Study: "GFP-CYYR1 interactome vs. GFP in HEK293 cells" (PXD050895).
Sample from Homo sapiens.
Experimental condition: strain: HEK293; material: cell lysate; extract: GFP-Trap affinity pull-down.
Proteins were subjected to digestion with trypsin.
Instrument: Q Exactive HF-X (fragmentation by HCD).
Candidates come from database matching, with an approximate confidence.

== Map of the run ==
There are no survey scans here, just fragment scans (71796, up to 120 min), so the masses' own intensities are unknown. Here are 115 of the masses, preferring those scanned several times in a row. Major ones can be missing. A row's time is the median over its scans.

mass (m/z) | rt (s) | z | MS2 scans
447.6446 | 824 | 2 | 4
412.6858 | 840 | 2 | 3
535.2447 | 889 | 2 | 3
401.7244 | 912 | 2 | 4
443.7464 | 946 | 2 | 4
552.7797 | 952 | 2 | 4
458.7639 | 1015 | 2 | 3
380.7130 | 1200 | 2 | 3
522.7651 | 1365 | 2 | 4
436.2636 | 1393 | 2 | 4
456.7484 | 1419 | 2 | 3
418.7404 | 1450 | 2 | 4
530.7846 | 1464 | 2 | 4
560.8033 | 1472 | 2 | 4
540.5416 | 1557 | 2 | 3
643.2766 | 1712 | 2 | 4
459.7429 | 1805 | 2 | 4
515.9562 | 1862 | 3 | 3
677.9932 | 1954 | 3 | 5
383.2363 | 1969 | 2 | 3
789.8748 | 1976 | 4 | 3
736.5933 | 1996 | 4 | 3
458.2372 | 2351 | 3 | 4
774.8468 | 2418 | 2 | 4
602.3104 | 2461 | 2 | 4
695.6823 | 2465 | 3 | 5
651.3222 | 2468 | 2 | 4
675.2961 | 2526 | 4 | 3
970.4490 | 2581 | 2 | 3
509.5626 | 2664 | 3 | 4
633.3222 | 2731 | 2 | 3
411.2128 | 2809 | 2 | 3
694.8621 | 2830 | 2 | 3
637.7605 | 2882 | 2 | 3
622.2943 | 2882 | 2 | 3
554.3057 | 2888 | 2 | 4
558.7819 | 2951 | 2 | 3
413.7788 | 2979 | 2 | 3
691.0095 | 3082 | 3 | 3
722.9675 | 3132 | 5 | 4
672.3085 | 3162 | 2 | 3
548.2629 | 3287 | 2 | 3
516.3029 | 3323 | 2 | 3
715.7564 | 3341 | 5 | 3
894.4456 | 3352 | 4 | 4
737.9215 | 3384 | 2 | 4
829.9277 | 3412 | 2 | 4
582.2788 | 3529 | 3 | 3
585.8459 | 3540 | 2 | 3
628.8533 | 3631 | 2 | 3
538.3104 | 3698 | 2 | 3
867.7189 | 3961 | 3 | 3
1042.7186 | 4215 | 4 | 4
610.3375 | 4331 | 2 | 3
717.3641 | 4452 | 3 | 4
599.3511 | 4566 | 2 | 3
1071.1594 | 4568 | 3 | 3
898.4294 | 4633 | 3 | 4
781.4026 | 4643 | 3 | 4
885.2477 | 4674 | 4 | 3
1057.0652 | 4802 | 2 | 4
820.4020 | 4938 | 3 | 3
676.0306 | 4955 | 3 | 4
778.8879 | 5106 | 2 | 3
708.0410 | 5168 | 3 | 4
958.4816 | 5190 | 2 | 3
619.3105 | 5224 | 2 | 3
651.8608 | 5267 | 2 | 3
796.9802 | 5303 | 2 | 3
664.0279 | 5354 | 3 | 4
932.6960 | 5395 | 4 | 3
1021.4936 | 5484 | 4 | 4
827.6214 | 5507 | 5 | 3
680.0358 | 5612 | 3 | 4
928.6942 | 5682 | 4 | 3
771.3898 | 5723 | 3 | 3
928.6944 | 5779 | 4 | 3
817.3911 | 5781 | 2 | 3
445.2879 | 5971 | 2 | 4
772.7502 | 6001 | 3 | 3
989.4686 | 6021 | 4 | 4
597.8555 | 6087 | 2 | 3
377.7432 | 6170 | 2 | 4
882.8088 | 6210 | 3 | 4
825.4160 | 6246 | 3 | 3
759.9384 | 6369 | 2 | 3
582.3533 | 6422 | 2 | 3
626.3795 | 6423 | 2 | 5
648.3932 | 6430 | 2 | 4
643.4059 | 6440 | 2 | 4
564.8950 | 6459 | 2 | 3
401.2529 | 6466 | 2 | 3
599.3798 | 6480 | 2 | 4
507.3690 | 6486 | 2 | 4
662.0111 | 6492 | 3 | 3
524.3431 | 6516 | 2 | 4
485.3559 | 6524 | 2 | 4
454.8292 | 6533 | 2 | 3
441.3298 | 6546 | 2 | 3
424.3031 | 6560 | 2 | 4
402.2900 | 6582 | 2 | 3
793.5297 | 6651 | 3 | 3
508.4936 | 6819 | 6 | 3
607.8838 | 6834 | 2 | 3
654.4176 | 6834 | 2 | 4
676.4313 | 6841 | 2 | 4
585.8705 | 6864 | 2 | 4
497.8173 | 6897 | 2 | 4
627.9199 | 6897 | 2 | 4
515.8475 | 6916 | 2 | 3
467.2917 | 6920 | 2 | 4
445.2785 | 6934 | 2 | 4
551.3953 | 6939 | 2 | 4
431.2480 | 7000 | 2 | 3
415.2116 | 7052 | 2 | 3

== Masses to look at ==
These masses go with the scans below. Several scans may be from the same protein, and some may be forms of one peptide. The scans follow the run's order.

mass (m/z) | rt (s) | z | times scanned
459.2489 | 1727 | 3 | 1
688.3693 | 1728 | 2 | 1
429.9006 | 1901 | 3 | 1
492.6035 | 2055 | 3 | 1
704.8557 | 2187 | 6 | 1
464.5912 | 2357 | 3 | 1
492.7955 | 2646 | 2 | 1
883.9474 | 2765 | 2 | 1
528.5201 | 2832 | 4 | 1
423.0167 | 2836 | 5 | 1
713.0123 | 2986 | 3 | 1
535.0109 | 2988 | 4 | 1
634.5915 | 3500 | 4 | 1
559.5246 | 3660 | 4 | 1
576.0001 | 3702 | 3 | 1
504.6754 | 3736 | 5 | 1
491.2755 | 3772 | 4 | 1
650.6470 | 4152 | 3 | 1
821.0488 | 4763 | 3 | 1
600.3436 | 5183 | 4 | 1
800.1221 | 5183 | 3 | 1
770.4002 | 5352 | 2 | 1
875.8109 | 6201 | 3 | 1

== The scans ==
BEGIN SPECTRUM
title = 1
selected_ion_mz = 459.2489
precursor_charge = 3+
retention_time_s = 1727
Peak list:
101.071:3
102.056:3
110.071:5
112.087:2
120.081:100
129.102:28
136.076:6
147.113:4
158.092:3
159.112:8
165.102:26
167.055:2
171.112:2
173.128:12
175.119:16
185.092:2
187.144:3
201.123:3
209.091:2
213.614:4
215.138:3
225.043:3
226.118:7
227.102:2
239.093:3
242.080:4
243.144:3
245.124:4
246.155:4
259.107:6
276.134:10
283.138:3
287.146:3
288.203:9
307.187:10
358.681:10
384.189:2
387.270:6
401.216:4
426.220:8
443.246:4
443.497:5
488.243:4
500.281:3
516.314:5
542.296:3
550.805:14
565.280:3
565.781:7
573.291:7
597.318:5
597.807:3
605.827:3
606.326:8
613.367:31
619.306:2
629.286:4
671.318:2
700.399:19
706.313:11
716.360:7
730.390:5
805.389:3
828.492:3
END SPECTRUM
Top hit: FQTGNKSPEVLR
Match confidence: 0.99
Next best: none found
From: Chloride channel CLIC-like protein 1 (CLCC1, Q96S66)
Interpreted peaks: immonium F 120.081 | y5 613.367 | y6 700.399 | y1 175.119 | y10 2+ 550.805 | b2 276.134 | y5 2+ 307.187 | y2 288.203 | y11-NH3 2+ 606.326 | b2-NH3 259.107 | y3 387.270 | y4 516.314 | int TGNK 401.216 | y10-NH3 2+ 542.296 | immonium Q 101.071 | y7 828.492 | y11-H2O 2+ 605.827 | y9 2+ 500.281 | immonium E 102.056 | y1-NH3 158.092 | int NK 243.144 | int SP 185.092 | int PE-H2O 209.091 | immonium R-NH3 112.087 | int PE 227.102

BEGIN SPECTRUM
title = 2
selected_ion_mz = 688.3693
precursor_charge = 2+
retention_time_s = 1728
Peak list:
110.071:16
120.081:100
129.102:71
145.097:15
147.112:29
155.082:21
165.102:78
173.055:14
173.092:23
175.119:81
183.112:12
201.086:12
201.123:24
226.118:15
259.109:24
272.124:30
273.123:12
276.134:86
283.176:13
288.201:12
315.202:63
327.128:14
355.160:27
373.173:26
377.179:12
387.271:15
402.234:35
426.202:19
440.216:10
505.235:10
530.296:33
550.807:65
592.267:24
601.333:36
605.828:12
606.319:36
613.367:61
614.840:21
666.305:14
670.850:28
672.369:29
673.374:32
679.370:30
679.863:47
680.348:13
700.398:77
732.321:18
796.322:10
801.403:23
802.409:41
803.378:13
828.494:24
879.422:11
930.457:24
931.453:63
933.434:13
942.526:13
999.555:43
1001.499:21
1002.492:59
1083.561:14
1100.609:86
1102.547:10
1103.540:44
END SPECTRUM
The same neutral mass as scan 1, in a different charge state and at about the same time. Recurring here: that scan's b2, y1, y2, y3, y5, y6, y7 and y10 2+.
Top hit: FQTGNKSPEVLR
Match confidence: 0.99
Next best: none found
From: Chloride channel CLIC-like protein 1 (CLCC1, Q96S66)
Interpreted peaks: immonium F 120.081 | y10 1100.609 | b2 276.134 | y1 175.119 | y6 700.398 | y10 2+ 550.807 | y5 613.367 | p-NH3 2+ 679.863 | y9 999.555 | y11-NH3 2+ 606.319 | p-H2O 2+ 679.370 | y7 828.494 | b2-NH3 259.109 | y11 2+ 614.840 | y3 387.271 | y8 942.526 | b3 377.179 | y2 288.201 | y11-H2O 2+ 605.828

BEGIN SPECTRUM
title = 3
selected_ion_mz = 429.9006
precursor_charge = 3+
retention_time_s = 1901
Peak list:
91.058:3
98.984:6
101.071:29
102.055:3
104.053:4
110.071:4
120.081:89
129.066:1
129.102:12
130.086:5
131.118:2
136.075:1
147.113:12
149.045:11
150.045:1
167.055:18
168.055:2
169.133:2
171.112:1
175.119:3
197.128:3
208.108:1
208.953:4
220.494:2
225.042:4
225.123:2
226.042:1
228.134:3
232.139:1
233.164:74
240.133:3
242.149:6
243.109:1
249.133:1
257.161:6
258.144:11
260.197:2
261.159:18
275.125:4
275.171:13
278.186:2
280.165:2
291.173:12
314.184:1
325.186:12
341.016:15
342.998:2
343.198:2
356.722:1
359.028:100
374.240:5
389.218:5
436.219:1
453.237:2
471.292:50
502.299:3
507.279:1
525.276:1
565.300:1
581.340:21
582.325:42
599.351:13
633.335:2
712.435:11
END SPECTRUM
Top hit: KHLEFMNQLK
Match confidence: 0.90
Next best: none found
From: Kinesin light chain 1 (KLC1, Q07866)
Interpreted peaks: immonium F 120.081 | immonium Q 101.071 | y1-H2O 129.102 | y1 147.113 | y1-NH3 130.086 | immonium M 104.053 | immonium H 110.071 | y4 502.299 | immonium E 102.055 | y2 260.197 | y5 633.335 | b2-NH3 249.133

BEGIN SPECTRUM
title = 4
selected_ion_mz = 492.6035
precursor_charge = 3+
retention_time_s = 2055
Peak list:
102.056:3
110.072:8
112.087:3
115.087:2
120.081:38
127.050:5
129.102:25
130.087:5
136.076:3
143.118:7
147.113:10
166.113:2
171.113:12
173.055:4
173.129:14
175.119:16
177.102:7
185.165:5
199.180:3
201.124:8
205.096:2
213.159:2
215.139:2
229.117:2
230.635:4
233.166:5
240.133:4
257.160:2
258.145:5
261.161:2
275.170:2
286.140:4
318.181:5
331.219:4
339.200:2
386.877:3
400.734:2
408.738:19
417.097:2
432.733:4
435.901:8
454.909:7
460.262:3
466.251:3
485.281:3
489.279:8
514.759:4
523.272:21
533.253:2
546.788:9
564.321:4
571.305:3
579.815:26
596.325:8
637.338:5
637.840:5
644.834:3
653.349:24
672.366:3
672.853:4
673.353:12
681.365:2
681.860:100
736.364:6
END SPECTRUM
Top hit: IGFLNDKVEERR
Match confidence: 0.99
Next best: none found
From: 7-methylguanosine phosphate-specific 5'-nucleotidase (NT5C3B, Q969T7)
Interpreted peaks: y11 2+ 681.860 | immonium F 120.081 | y9 2+ 579.815 | y10 2+ 653.349 | y8 2+ 523.272 | y6 2+ 408.738 | y1 175.119 | y11-NH3 2+ 673.353 | b2 171.113 | y10 3+ 435.901 | int VE-CO 201.124 | a2 143.118 | y11 3+ 454.909 | int GF-CO 177.102 | int FL-CO 233.166 | b3 318.181 | y3 2+ 230.635 | y2 331.219 | y8-NH3 2+ 514.759 | y11-H2O 2+ 672.853 | y3 460.262 | y9 3+ 386.877 | immonium E 102.056 | y7 2+ 466.251 | y10-NH3 2+ 644.834 | immonium R-NH3 112.087 | int GF 205.096 | y2 2+ 166.113 | int VE 229.117 | int FL 261.161

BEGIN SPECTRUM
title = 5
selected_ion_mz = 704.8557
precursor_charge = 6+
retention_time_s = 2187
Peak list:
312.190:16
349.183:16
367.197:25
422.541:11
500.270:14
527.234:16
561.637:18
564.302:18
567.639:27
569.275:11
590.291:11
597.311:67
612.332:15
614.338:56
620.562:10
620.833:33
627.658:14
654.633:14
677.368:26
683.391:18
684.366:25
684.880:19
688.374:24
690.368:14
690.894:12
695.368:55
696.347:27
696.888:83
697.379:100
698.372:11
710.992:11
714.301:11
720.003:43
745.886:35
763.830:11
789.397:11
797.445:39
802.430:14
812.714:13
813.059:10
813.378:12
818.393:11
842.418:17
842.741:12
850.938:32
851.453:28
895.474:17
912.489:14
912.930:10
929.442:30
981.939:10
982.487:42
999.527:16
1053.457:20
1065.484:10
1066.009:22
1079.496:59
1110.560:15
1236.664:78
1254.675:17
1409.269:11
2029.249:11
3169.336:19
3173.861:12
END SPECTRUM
Top hit: HRGQHHQQQQAAGGSESHPVPPTAPLTPLLHGEGASQQPR
Match confidence: 0.90
Next best: none found
From: 7SK snRNA methylphosphate capping enzyme (MEPCE, Q7L2J0)
Interpreted peaks: y5-H2O 597.311 | b20 2+ 1079.496 | y13 2+ 695.368 | b20 3+ 720.003 | y14 2+ 745.886 | y9 929.442 | y16 3+ 567.639 | int PPTA 367.197 | int PLT 312.190 | b18 3+ 654.633 | y15 2+ 802.430 | b23 3+ 818.393 | y11 2+ 590.291 | b9 2+ 569.275 | b10 3+ 422.541 | b17 2+ 912.930

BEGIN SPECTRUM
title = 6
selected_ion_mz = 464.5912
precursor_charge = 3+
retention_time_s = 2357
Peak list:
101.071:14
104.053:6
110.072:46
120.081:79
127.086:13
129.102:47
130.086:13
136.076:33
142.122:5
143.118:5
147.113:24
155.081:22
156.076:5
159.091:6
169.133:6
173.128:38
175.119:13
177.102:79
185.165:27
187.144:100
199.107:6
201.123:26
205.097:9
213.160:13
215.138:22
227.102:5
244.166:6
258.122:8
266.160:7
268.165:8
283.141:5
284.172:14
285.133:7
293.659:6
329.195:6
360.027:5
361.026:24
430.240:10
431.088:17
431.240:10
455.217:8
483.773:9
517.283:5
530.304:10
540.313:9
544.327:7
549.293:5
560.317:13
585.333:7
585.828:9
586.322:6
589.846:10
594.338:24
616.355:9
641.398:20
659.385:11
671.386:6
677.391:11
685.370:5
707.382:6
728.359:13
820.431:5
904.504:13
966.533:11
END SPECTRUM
Top hit: GFQRPVYLFHK
Match confidence: 0.99
Next best: none found
From: 7SK snRNA methylphosphate capping enzyme (MEPCE, Q7L2J0)
Interpreted peaks: immonium F 120.081 | a2 177.102 | y1-H2O 129.102 | immonium H 110.072 | immonium Y 136.076 | y1 147.113 | y9 2+ 594.338 | immonium Q 101.071 | y2 284.172 | y1-NH3 130.086 | y3 431.240 | y8 2+ 530.304 | y9-NH3 2+ 585.828 | b2 205.097 | y2-H2O 266.160 | y4 544.327 | y5 707.382 | b5 2+ 293.659 | b6 685.370

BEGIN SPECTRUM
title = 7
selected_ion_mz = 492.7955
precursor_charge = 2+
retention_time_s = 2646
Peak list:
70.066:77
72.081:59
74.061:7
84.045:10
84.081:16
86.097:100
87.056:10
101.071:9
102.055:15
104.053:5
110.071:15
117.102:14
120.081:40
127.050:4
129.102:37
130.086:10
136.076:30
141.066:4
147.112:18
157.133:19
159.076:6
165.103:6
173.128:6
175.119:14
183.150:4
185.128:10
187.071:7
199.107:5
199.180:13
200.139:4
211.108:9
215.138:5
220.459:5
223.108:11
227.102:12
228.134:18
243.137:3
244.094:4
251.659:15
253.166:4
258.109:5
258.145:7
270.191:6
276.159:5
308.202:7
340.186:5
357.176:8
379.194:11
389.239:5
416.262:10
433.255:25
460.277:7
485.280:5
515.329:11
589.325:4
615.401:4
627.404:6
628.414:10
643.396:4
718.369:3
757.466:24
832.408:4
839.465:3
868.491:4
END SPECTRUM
Top hit: VQEIVGALR
Match confidence: 0.99
Next best: none found
From: 7-methylguanosine phosphate-specific 5'-nucleotidase (NT5C3B, Q969T7)
Interpreted peaks: immonium L/I 86.097 | immonium V 72.081 | b2 228.134 | immonium E 102.055 | y1 175.119 | y5 515.329 | y4 416.262 | immonium E-H2O 84.045 | y6 628.414 | b2-NH3 211.108 | immonium Q 101.071 | b3 357.176 | y2-H2O 270.191 | y8-NH3 868.491 | a2 200.139

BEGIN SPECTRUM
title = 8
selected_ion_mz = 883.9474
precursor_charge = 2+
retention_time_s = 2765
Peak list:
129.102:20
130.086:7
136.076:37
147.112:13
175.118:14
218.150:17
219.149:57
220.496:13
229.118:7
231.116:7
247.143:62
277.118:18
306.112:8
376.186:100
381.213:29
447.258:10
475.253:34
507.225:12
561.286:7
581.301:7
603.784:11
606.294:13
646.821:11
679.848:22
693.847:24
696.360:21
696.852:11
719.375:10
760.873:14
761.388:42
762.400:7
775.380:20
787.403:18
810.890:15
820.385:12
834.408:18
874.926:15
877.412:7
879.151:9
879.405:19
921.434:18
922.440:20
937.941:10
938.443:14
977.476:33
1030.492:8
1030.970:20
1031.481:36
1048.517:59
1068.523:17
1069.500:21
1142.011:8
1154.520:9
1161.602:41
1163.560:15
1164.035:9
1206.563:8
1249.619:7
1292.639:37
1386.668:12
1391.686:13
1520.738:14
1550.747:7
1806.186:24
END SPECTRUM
Top hit: VFEVMLATDRSHYAK
Match confidence: 0.99
Next best: none found
From: Protein-L-isoaspartate(D-aspartate) O-methyltransferase (PCMT1, P22061)
Interpreted peaks: b3 376.186 | b2 247.143 | y9 1048.517 | a2 219.149 | y10 1161.602 | immonium Y 136.076 | y11 1292.639 | y9-NH3 1031.481 | b4 475.253 | y8 977.476 | y3 381.213 | b12 2+ 693.847 | y12 2+ 696.360 | b13 2+ 775.380 | y1-H2O 129.102 | y14 2+ 834.408 | int FE 277.118 | y2 218.150 | p-H2O 2+ 874.926 | b14 2+ 810.890 | y13 2+ 760.873 | y13 1520.738 | y12 1391.686 | b5 606.294 | y1 147.112 | b12 1386.668 | int FEVM 507.225 | y11 2+ 646.821 | a4 447.258 | b6 719.375 | y9-H2O 1030.492 | b11 1249.619 | y10 2+ 581.301 | int EV 229.118 | int VM 231.116 | y1-NH3 130.086

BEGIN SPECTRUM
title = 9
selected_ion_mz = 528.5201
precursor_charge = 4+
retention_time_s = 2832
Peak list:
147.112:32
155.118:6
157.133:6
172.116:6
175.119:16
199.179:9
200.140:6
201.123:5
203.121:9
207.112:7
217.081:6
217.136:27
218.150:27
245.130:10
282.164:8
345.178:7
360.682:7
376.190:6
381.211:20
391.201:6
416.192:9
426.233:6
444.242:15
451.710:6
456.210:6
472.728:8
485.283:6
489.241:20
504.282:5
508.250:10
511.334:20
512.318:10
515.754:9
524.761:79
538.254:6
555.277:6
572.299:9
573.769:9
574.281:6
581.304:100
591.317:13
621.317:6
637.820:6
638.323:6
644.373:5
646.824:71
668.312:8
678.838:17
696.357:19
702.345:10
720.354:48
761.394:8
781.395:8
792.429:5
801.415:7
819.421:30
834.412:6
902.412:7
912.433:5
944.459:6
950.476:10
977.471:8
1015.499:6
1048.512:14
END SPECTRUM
Against scan 8, this peptide measures about 344.17 Da heavier. Shared peaks include scan 8's y2, y3, y8, y9, y10 2+, y11 2+, y12 2+ and y14 2+. Moved by the same mass: that scan's b2 to 591.317 (b5 here), b3 to 720.354 (b6 here), b4 to 819.421 (b7 here), b5 to 950.476 (b8 here).
Top hit: TDKVFEVMLATDRSHYAK
Match confidence: 0.99
Next best: none found
From: Protein-L-isoaspartate(D-aspartate) O-methyltransferase (PCMT1, P22061)
Interpreted peaks: y10 2+ 581.304 | y9 2+ 524.761 | y11 2+ 646.824 | b6 720.354 | y1 147.112 | b7 819.421 | int ML-CO 217.136 | y2 218.150 | y3 381.211 | y8 2+ 489.241 | y12 2+ 696.357 | b4 444.242 | y9 1048.512 | b5 591.317 | b6-H2O 702.345 | int ML 245.130 | b8 950.476 | y9-H2O 2+ 515.754 | y10-H2O 2+ 572.299 | y6 761.394 | y8 977.471 | b6 2+ 360.682 | b7-H2O 801.415 | b3 345.178 | b4-H2O 426.233 | b2 217.081 | y2-H2O 200.140 | b5-NH3 574.281 | y11-H2O 2+ isotope 638.323 | y11-H2O 2+ 637.820 | y14 2+ 834.412 | y2-NH3 201.123 | int KVFE 504.282

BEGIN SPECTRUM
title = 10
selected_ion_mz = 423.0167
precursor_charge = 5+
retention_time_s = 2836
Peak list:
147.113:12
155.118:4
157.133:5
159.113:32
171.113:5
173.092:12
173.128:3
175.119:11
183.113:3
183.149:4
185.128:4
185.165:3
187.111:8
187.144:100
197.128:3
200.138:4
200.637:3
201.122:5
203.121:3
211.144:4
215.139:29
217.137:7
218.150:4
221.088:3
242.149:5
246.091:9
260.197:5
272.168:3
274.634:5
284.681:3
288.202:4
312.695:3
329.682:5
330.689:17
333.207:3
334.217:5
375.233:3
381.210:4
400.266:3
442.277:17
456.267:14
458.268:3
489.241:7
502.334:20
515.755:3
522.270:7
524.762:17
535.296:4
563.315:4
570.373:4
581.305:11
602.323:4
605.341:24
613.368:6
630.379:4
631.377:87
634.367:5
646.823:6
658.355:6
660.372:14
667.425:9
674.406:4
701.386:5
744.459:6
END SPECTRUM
The same neutral mass as scan 9, in a different charge state and at about the same time. Recurring here: scan 9's y1, y2, y3, y8 2+, y9 2+, y10 2+ and y11 2+.
Top hit: TDKVFEVMLATDRSHYAK
Match confidence: 0.90
Next best: none found
From: Protein-L-isoaspartate(D-aspartate) O-methyltransferase (PCMT1, P22061)
Interpreted peaks: y9 2+ 524.762 | b3 2+ 173.092 | y1 147.113 | y10 2+ 581.305 | y8 2+ 489.241 | y11 2+ 646.823 | y2-NH3 201.122 | y2-H2O 200.138 | y2 218.150 | y3 381.210 | y9-H2O 2+ 515.755

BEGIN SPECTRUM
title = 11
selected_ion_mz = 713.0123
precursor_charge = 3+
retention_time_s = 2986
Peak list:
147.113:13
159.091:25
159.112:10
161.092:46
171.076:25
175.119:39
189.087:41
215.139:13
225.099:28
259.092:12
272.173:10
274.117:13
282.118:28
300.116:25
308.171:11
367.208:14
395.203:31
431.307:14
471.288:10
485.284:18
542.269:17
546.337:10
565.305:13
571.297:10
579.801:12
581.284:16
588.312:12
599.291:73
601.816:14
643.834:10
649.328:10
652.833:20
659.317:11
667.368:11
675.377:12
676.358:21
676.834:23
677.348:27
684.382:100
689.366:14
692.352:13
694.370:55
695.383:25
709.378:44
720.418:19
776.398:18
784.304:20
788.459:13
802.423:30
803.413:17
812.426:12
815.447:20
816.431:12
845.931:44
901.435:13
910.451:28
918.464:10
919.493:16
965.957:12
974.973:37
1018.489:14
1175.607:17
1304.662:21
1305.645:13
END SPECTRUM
Top hit: TSEESWIEQQMLEDKKR
Match confidence: 0.99
Next best: none found
From: OTU domain-containing protein 5 (OTUD5, Q96G74)
Interpreted peaks: a2 161.092 | y11 2+ 709.378 | y13 2+ 845.931 | b2 189.087 | y1 175.119 | y15 2+ 974.973 | y12 2+ 802.423 | y14 2+ 910.451 | b2-H2O 171.076 | b3-H2O 300.116 | immonium W 159.091 | y10 1304.662 | y10 2+ 652.833 | y9 1175.607 | y7 919.493 | y3 431.307 | y16 2+ 1018.489 | y6 788.459 | int SW 274.117 | y5 675.377 | y9 2+ 588.312 | y15-H2O 2+ 965.957 | y9-NH3 2+ 579.801 | int EE 259.092 | y10-H2O 2+ 643.834 | y4 546.337

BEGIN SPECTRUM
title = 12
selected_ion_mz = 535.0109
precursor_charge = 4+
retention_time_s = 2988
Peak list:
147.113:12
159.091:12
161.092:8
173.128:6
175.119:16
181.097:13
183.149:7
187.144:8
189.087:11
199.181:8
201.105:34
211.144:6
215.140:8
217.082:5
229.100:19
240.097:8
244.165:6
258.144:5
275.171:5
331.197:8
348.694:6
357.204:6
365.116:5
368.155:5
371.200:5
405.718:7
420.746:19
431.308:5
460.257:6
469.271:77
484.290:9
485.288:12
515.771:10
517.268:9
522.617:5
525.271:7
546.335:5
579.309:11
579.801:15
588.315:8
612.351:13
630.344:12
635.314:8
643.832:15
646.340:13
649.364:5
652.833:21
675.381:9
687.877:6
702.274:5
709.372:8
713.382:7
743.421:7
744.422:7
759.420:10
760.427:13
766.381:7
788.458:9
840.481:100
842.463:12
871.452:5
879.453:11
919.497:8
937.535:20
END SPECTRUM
The same neutral mass as scan 11, at another charge and at about the same time. Shared peaks include scan 11's y3, y4, y5, y6, y7, y9 2+, y10 2+ and y11 2+.
Top hit: TSEESWIEQQMLEDKKR
Match confidence: 0.99
Next best: none found
From: OTU domain-containing protein 5 (OTUD5, Q96G74)
Interpreted peaks: y10 2+ 652.833 | y1 175.119 | y9-NH3 2+ 579.801 | y10-H2O 2+ 643.832 | immonium W 159.091 | y9-H2O 2+ 579.309 | b2 189.087 | y8-NH3 2+ 515.771 | y5 675.381 | y6 788.458 | y11 2+ 709.372 | a2 161.092 | y7 919.497 | y9 2+ 588.315 | y7 2+ 460.257 | y3 431.308 | y4 546.335 | b6-H2O 702.274
Probable second peptide in the scan: MPPLIADSPK (2+), giving y1 147.113 | b2 229.100 | y2 244.165 | y3 331.197 | y6 630.344 | y8 840.481 | y9 937.535

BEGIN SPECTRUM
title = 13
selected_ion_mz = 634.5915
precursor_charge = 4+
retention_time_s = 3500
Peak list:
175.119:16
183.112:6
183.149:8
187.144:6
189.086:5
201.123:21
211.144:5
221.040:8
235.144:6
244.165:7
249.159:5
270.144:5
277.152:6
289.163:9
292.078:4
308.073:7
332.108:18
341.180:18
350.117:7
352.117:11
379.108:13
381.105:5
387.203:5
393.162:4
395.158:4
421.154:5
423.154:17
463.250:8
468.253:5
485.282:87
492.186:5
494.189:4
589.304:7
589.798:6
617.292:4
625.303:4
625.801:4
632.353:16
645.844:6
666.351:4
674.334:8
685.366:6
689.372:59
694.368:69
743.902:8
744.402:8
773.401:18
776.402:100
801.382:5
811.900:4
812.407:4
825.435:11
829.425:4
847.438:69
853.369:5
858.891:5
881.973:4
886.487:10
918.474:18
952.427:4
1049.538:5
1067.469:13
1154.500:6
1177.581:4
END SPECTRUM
Top hit: MKPLM[+15.9949]GVIYVPLTDKEKQWSR
Match confidence: 0.45
Next best: M[+15.9949]KPLMGVIYVPLTDKEKQWSR 0.40
From: Protein-L-isoaspartate(D-aspartate) O-methyltransferase (PCMT1, P22061)
Interpreted peaks under the best match: y11 2+ 694.368 | y17 3+ 689.372 | b7 773.401 | y1 175.119 | y13 2+ 825.435 | b8 886.487 | y11 3+ 463.250 | y12 2+ isotope 744.402 | y12 2+ 743.902 | b6 674.334 | y9 2+ 589.304 | y11-H2O 2+ 685.366 | y10 2+ 645.844 | b9 1049.538 | b7 2+ 387.203 | y9 1177.581 | y14 2+ 881.973

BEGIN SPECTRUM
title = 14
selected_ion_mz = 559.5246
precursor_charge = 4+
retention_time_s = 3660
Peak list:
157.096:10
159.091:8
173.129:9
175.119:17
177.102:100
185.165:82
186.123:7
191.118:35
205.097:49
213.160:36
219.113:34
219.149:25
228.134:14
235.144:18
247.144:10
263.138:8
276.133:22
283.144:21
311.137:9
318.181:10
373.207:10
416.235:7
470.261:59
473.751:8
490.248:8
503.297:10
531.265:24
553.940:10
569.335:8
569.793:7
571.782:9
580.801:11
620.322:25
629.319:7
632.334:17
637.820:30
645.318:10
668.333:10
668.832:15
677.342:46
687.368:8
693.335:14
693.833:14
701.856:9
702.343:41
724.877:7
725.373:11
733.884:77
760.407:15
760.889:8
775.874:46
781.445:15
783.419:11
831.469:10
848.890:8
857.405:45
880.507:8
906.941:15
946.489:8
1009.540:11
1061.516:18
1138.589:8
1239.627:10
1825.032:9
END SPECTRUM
Top hit: GFAFVYFENVDDAKEAKER
Match confidence: 0.99
Next best: none found
From: Transformer-2 protein homolog beta (TRA2B, P62995)
Interpreted peaks: a2 177.102 | b2 205.097 | y13 2+ 775.874 | y14 2+ 857.405 | y12 2+ 702.343 | int FA-CO 191.118 | int FA 219.113 | y11 2+ 637.820 | int FV-CO 219.149 | y9 2+ 531.265 | b3 276.133 | int YF-CO 283.144 | int VY-CO 235.144 | y9 1061.516 | y1 175.119 | y5 632.334 | y15 2+ 906.941 | y12-NH3 2+ 693.833 | y12-H2O 2+ 693.335 | y10 2+ 580.801 | int AFV 318.181 | int FV 247.144 | y7 831.469 | y4 503.297 | int YF 311.137 | y14-NH3 2+ 848.890 | y8 2+ 473.751 | y8 946.489 | int VY 263.138 | y7 2+ 416.235

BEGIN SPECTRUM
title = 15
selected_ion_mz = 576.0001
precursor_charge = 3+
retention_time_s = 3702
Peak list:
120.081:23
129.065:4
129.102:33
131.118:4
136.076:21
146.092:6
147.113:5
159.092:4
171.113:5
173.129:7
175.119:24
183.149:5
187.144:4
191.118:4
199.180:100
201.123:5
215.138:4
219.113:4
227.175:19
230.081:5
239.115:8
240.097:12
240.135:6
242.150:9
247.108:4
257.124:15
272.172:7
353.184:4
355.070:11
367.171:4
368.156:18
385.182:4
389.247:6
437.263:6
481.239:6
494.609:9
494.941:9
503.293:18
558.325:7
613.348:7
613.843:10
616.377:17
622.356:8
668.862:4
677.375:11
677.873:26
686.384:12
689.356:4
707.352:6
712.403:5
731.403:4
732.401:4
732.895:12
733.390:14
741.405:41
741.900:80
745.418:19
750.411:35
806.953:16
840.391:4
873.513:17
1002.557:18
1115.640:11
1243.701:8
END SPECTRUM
Top hit: LIQQQLEKELNTLR
Match confidence: 0.99
Next best: none found
From: Signal recognition particle receptor subunit beta (SRPRB, Q9Y5M8)
Interpreted peaks: a2 199.180 | y12-NH3 2+ 741.900 | y12-H2O 2+ 741.405 | y12 2+ 750.411 | y11-NH3 2+ 677.873 | y1 175.119 | y6 745.418 | b2 227.175 | y4 503.293 | y8 1002.557 | y7 873.513 | y5 616.377 | y13 2+ 806.953 | int QQ 257.124 | y11 2+ 686.384 | y11-H2O 2+ 677.375 | y9 1115.640 | y10-NH3 2+ 613.843 | int IQ 242.150 | y10 1243.701 | y10 2+ 622.356 | y9 2+ 558.325 | y10-H2O 2+ 613.348 | y7 2+ 437.263 | y3 389.247 | int TL-CO 187.144 | int TL 215.138 | int QQQ 385.182

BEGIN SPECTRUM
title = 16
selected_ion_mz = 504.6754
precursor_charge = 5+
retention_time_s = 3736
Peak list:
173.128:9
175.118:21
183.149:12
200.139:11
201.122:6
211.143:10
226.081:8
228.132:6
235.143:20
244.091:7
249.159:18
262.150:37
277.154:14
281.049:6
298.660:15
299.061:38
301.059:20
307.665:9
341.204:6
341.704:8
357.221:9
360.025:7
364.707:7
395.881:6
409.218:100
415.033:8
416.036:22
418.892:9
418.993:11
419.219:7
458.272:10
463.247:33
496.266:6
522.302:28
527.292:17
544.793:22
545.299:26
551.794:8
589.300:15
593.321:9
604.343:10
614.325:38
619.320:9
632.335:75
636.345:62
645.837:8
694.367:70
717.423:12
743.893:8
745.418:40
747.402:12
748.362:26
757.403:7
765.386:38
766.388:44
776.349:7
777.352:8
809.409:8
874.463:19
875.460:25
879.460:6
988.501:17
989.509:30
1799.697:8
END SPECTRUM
Top hit: MKPLMGVIYVPLTDKEKQWSR
Match confidence: 0.90
Next best: none found
From: Protein-L-isoaspartate(D-aspartate) O-methyltransferase (PCMT1, P22061)
Interpreted peaks: y11 2+ 694.367 | y2 262.150 | y11 3+ 463.247 | y1 175.118 | y9 2+ 589.300 | y10 2+ 645.837 | y12 2+ 743.893 | b7 757.403 | y12 3+ 496.266
Probable second peptide in the scan: RSLTSSLENIFSR (3+), giving b3 357.221 | y3 409.218 | b4 458.272 | y4 522.302 | b5 545.299 | b6 632.335 | y5 636.345 | b7 745.418 | y6 765.386 | b8 874.463 | b9 988.501

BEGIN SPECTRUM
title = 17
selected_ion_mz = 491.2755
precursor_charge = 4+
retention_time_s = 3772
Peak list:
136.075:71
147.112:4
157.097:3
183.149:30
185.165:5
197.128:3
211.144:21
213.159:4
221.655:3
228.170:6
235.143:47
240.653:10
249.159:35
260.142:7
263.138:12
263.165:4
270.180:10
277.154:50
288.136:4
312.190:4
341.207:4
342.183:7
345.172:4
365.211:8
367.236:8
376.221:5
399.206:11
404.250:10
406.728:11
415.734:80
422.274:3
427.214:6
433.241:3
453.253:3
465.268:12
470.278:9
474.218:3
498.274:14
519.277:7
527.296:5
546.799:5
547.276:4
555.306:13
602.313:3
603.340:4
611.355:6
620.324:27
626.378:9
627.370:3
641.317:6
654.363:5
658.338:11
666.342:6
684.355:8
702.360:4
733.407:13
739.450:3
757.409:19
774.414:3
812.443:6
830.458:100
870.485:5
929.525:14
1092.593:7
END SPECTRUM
Compared with scan 16, the neutral mass is about 557.27 Da lighter. The peaks in common include that scan's b7. Shifted by that mass, divided by the ion's charge: scan 16's y11 2+ to 415.734 (y7 2+ here), y12 2+ to 465.268 (y8 2+ here).
Top hit: MKPLMGVIYVPLTDKEK
Match confidence: 0.99
Next best: none found
From: Protein-L-isoaspartate(D-aspartate) O-methyltransferase (PCMT1, P22061)
Interpreted peaks: y7 830.458 | y7 2+ 415.734 | immonium Y 136.075 | int IY 277.154 | int YV-CO 235.143 | int IY-CO 249.159 | int PL-CO 183.149 | y5 620.324 | int PL 211.144 | b7 757.409 | y8 929.525 | y13 3+ 498.274 | y6 733.407 | int YV 263.138 | y8 2+ 465.268 | b6 658.338 | int PLMG 399.206 | y7-H2O 2+ 406.728 | int GVI 270.180 | y3 404.250 | b4 470.278 | int PLTDKE 684.355 | int PLM 342.183 | y9 1092.593 | y4 519.277 | b2 260.142 | b6-NH3 641.317 | y7-H2O 812.443 | int PLTD 427.214 | int PLMGVI 611.355 | int VIY 376.221 | b8 870.485 | int VI-CO 185.165 | y9 2+ 546.799 | y1 147.112 | int MGV 288.136 | int VI 213.159 | y10 2+ 603.340 | int PLT 312.190 | int TDKE 474.218 | int GVIY 433.241 | int GV 157.097 | int VP 197.128 | b4-NH3 453.253 | y5-H2O 602.313

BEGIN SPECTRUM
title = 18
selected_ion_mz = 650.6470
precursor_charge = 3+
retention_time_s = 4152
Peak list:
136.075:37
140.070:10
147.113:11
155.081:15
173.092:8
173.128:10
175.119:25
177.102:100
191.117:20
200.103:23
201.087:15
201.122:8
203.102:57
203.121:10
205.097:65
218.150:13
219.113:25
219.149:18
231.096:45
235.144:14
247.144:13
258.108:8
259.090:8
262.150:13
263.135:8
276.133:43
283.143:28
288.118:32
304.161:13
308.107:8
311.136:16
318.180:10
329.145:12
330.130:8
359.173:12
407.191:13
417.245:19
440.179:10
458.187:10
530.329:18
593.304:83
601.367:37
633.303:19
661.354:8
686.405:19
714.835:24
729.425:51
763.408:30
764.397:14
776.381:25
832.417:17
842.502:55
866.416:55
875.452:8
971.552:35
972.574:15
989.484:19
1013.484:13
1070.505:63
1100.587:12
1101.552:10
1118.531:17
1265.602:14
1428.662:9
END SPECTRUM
Relative to scan 14, the neutral mass is about 285.15 Da lighter. The peaks in common include that scan's b2 and b3. Shifted by that mass, divided by the ion's charge: that scan's y4 to 218.150 (y2 here), y8 to 661.354 (y6 here), y9 to 776.381 (y7 here), y13 2+ to 633.303 (y11 2+ here), y14 2+ to 714.835 (y12 2+ here).
Top hit: GFAFVYFENVDDAKEAK
Match confidence: 0.99
Next best: none found
From: Transformer-2 protein homolog beta (TRA2B, P62995)
Interpreted peaks: a2 177.102 | b2 205.097 | b3 276.133 | immonium Y 136.075 | y7 776.381 | y12 2+ 714.835 | y9 989.484 | y11 2+ 633.303 | y10 1118.531 | y11 1265.602 | y2 218.150 | y1 147.113 | int YFE 440.179 | int AFV 318.180 | y12 1428.662 | y6 661.354 | int VDD 330.130 | y8 875.452 | y2-NH3 201.122
Probable second peptide in the scan: AGAEELQALLER (2+), giving y1 175.119 | b3 200.103 | y2 304.161 | b4 329.145 | y3 417.245 | b5 458.187 | y4 530.329 | y5 601.367 | y6 729.425 | y8 971.552 | y9 1100.587

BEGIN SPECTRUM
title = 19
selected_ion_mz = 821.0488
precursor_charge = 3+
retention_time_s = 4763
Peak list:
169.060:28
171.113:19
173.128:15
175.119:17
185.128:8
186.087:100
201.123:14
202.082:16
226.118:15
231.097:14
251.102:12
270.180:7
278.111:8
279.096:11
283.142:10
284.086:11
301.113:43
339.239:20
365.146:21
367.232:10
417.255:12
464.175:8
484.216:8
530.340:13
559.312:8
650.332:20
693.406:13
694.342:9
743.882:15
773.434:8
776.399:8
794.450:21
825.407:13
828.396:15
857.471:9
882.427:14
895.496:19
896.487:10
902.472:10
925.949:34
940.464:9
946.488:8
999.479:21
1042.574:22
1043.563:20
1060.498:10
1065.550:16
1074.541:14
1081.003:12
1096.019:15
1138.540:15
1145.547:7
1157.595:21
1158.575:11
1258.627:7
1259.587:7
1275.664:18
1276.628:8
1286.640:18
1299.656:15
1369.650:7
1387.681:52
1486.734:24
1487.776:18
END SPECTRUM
Top hit: NADYFSNYVTEDFTTYINRK
Match confidence: 0.99
Next best: none found
From: OTU domain-containing protein 5 (OTUD5, Q96G74)
Interpreted peaks: b2 186.087 | y11 1387.681 | b3 301.113 | y15 2+ 925.949 | b2-NH3 169.060 | y12 1486.734 | y8 1042.574 | int SNY 365.146 | y16 2+ 999.479 | y9 1157.595 | y6 794.450 | y7 895.496 | y10 1286.640 | int SN 202.082 | y12 2+ 743.882 | int VT-CO 173.128 | y18 2+ 1138.540 | y14 2+ 882.427 | int TE 231.097 | int VT 201.123 | y13 2+ 825.407 | y4 530.340 | y5 693.406 | y3 417.255 | int DY-CO 251.102 | y17 2+ 1081.003 | int DY 279.096 | b3-NH3 284.086 | y11 2+ 694.342 | b4 464.175 | int NY 278.111 | y11-H2O 1369.650

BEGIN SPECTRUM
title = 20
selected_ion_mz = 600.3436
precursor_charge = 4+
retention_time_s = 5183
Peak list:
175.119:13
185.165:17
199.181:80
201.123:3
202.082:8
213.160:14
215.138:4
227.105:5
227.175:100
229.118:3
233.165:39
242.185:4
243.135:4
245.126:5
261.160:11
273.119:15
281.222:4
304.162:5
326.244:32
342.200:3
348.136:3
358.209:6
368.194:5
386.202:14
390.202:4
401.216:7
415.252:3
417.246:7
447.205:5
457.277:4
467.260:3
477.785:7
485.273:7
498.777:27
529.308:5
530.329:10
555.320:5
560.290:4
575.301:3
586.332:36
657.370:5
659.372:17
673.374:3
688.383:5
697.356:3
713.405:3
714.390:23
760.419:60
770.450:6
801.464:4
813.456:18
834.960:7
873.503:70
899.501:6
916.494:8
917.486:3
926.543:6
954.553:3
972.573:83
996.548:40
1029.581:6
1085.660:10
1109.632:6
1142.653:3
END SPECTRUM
Top hit: FLEVIKPFCVILPEIQKPER
Match confidence: 0.99
Next best: none found
From: Protein transport protein Sec61 subunit alpha isoform 1 (SEC61A1, P61619)
Interpreted peaks: y8 996.548 | a2 233.165 | int VIL 326.244 | y8 2+ 498.777 | y1 175.119 | b2 261.160 | y14 2+ 834.960 | y3 401.216 | y6 770.450 | y9 1109.632 | y7 899.501 | y9 2+ 555.320 | y2 304.162 | int PFCV 447.205 | y4 529.308 | y5 657.370 | b3 390.202 | int PFCVI 560.290 | int LEV 342.200 | y18 3+ 713.405 | int PFCVIL 673.374 | int PFC 348.136

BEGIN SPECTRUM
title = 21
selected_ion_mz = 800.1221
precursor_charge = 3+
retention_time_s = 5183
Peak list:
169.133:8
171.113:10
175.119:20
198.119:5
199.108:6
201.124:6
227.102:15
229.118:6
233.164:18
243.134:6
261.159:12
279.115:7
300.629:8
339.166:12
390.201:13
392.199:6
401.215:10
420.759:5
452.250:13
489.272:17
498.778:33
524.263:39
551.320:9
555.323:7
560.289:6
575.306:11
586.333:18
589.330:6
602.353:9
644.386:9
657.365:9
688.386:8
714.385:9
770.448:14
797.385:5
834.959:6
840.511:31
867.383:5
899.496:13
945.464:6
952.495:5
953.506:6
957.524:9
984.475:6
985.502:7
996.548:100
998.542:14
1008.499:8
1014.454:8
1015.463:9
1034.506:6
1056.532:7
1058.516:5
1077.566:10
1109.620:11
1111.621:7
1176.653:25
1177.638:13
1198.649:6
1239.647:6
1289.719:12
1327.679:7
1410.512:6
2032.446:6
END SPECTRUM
Same neutral mass as scan 20, at another charge and at about the same time. The peaks in common include scan 20's y5, y6, y7, y8, y8 2+, y9, y9 2+ and y14 2+.
Top hit: FLEVIKPFCVILPEIQKPER
Match confidence: 0.99
Next best: none found
From: Protein transport protein Sec61 subunit alpha isoform 1 (SEC61A1, P61619)
Interpreted peaks: y8 996.548 | y8 2+ 498.778 | b10 1176.653 | y1 175.119 | a2 233.164 | b4 489.272 | int PE 227.102 | y6 770.448 | y7 899.496 | b3 390.201 | b11 1289.719 | b2 261.159 | y9 1109.620 | b9 1077.566 | y3 401.215 | b5 602.353 | y5 657.365 | y9 2+ 555.323 | y14 2+ 834.959 | int EV-CO 201.124 | int LE 243.134 | int PFCVI 560.289 | int PE-CO 199.108 | int EV 229.118

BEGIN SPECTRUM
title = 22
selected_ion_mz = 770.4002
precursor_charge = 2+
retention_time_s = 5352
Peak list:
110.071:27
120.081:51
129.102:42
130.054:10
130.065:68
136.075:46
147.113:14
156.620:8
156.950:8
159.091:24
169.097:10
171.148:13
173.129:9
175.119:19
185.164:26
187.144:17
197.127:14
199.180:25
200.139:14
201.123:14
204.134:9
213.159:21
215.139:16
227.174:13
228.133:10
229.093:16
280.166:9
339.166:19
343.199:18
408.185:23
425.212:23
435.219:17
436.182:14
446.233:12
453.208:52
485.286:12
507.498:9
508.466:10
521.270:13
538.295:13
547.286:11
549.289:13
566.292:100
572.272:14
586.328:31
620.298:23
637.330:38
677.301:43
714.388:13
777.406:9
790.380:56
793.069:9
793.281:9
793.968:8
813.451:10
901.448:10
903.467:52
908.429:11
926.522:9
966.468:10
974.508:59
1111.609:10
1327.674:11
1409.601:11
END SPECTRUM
Top hit: [-17.0265]-QLNNLALLCQNQGK
Match confidence: 0.99
Next best: none found
From: Kinesin light chain 1 (KLC1, Q07866) (or a close relative)
Interpreted peaks: b5 566.292 | y9 974.508 | y7 790.380 | y8 903.467 | b4 453.208 | y6 677.301 | y1-H2O 129.102 | b6 637.330 | a4 425.212 | b6-NH3 620.298 | b3 339.166 | b4-NH3 436.182 | y1 147.113 | a2 197.127 | a5 538.295 | y4 446.233 | y2 204.134

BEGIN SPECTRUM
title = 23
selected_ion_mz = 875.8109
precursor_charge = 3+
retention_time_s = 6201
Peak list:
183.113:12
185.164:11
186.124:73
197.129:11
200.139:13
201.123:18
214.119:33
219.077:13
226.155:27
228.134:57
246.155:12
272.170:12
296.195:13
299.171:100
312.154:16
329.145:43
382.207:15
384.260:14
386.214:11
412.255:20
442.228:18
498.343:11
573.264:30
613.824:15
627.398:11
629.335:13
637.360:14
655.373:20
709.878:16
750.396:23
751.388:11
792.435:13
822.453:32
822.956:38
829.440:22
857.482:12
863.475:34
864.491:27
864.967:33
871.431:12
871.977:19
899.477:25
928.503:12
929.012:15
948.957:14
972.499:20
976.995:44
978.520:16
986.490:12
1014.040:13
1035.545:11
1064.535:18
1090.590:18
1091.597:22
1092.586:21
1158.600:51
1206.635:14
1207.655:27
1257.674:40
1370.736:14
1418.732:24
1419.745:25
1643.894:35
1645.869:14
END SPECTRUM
Top hit: NVDLNDVLVPKPFSQFWQPLLR
Match confidence: 0.90
Next best: none found
From: Ribosomal biogenesis protein LAS1L (LAS1L, Q9Y4W2)
Interpreted peaks: a2 186.124 | b3 329.145 | y13 2+ isotope 822.956 | y13 1643.894 | y14-NH3 2+ 863.475 | b2 214.119 | y13 2+ 822.453 | b11 1207.655 | y11 isotope 1419.745 | y11 1418.732 | y18 2+ 1092.586 | y14 2+ 871.977 | b4 442.228 | b18 2+ 1064.535 | y11 2+ 709.878 | y3-NH3 384.260 | y20 2+ 1206.635 | y4 498.343

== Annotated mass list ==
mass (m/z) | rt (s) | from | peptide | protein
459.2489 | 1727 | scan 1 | FQTGNKSPEVLR | CLCC1
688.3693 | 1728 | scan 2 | FQTGNKSPEVLR | CLCC1
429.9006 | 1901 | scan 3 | KHLEFMNQLK | KLC1
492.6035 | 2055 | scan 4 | IGFLNDKVEERR | NT5C3B
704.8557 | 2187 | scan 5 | HRGQHHQQQQAAGGSESHPVPPTAPLTPLLHGEGASQQPR | MEPCE
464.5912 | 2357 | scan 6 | GFQRPVYLFHK | MEPCE
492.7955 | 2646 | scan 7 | VQEIVGALR | NT5C3B
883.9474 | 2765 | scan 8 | VFEVMLATDRSHYAK | PCMT1
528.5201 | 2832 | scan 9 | TDKVFEVMLATDRSHYAK | PCMT1
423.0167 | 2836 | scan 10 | TDKVFEVMLATDRSHYAK | PCMT1
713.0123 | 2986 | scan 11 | TSEESWIEQQMLEDKKR | OTUD5
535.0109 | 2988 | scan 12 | TSEESWIEQQMLEDKKR | OTUD5
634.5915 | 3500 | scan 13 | MKPLM[+15.9949]GVIYVPLTDKEKQWSR (site uncertain) | PCMT1
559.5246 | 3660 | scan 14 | GFAFVYFENVDDAKEAKER | TRA2B
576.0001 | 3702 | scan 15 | LIQQQLEKELNTLR | SRPRB
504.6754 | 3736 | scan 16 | MKPLMGVIYVPLTDKEKQWSR | PCMT1
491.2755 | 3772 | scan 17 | MKPLMGVIYVPLTDKEK | PCMT1
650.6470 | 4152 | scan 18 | GFAFVYFENVDDAKEAK | TRA2B
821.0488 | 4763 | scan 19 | NADYFSNYVTEDFTTYINRK | OTUD5
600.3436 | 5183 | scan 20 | FLEVIKPFCVILPEIQKPER | SEC61A1
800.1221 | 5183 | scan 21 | FLEVIKPFCVILPEIQKPER | SEC61A1
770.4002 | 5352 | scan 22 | [-17.0265]-QLNNLALLCQNQGK | KLC1 (or a close relative)
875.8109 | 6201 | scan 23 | NVDLNDVLVPKPFSQFWQPLLR | LAS1L

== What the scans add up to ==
- Scans 3 and 22: 2 peptides of Kinesin light chain 1 (KLC1, Q07866). These scans cover residues 146-155 and 341-354 of its 573 residues. 1 of the peptides could also come from a close relative.
- Scans 4 and 7: 2 peptides of 7-methylguanosine phosphate-specific 5'-nucleotidase (NT5C3B, Q969T7). These scans cover residues 21-29 and 250-261 of its 300 residues.
- Scans 5 and 6: 2 peptides of 7SK snRNA methylphosphate capping enzyme (MEPCE, Q7L2J0). These scans cover residues 265-304 and 673-683 of its 689 residues.
- Scans 8, 9, 10, 13, 16 and 17: 4 peptides of Protein-L-isoaspartate(D-aspartate) O-methyltransferase (PCMT1, P22061). These scans cover residues 25-42 and 205-225 of its 227 residues.
- Scans 11, 12 and 19: 2 peptides of OTU domain-containing protein 5 (OTUD5, Q96G74). These scans cover residues 254-273 and 371-387 of its 571 residues.
- Scans 14 and 18: 2 peptides of Transformer-2 protein homolog beta (TRA2B, P62995). These scans cover residues 160-178 of its 288 residues.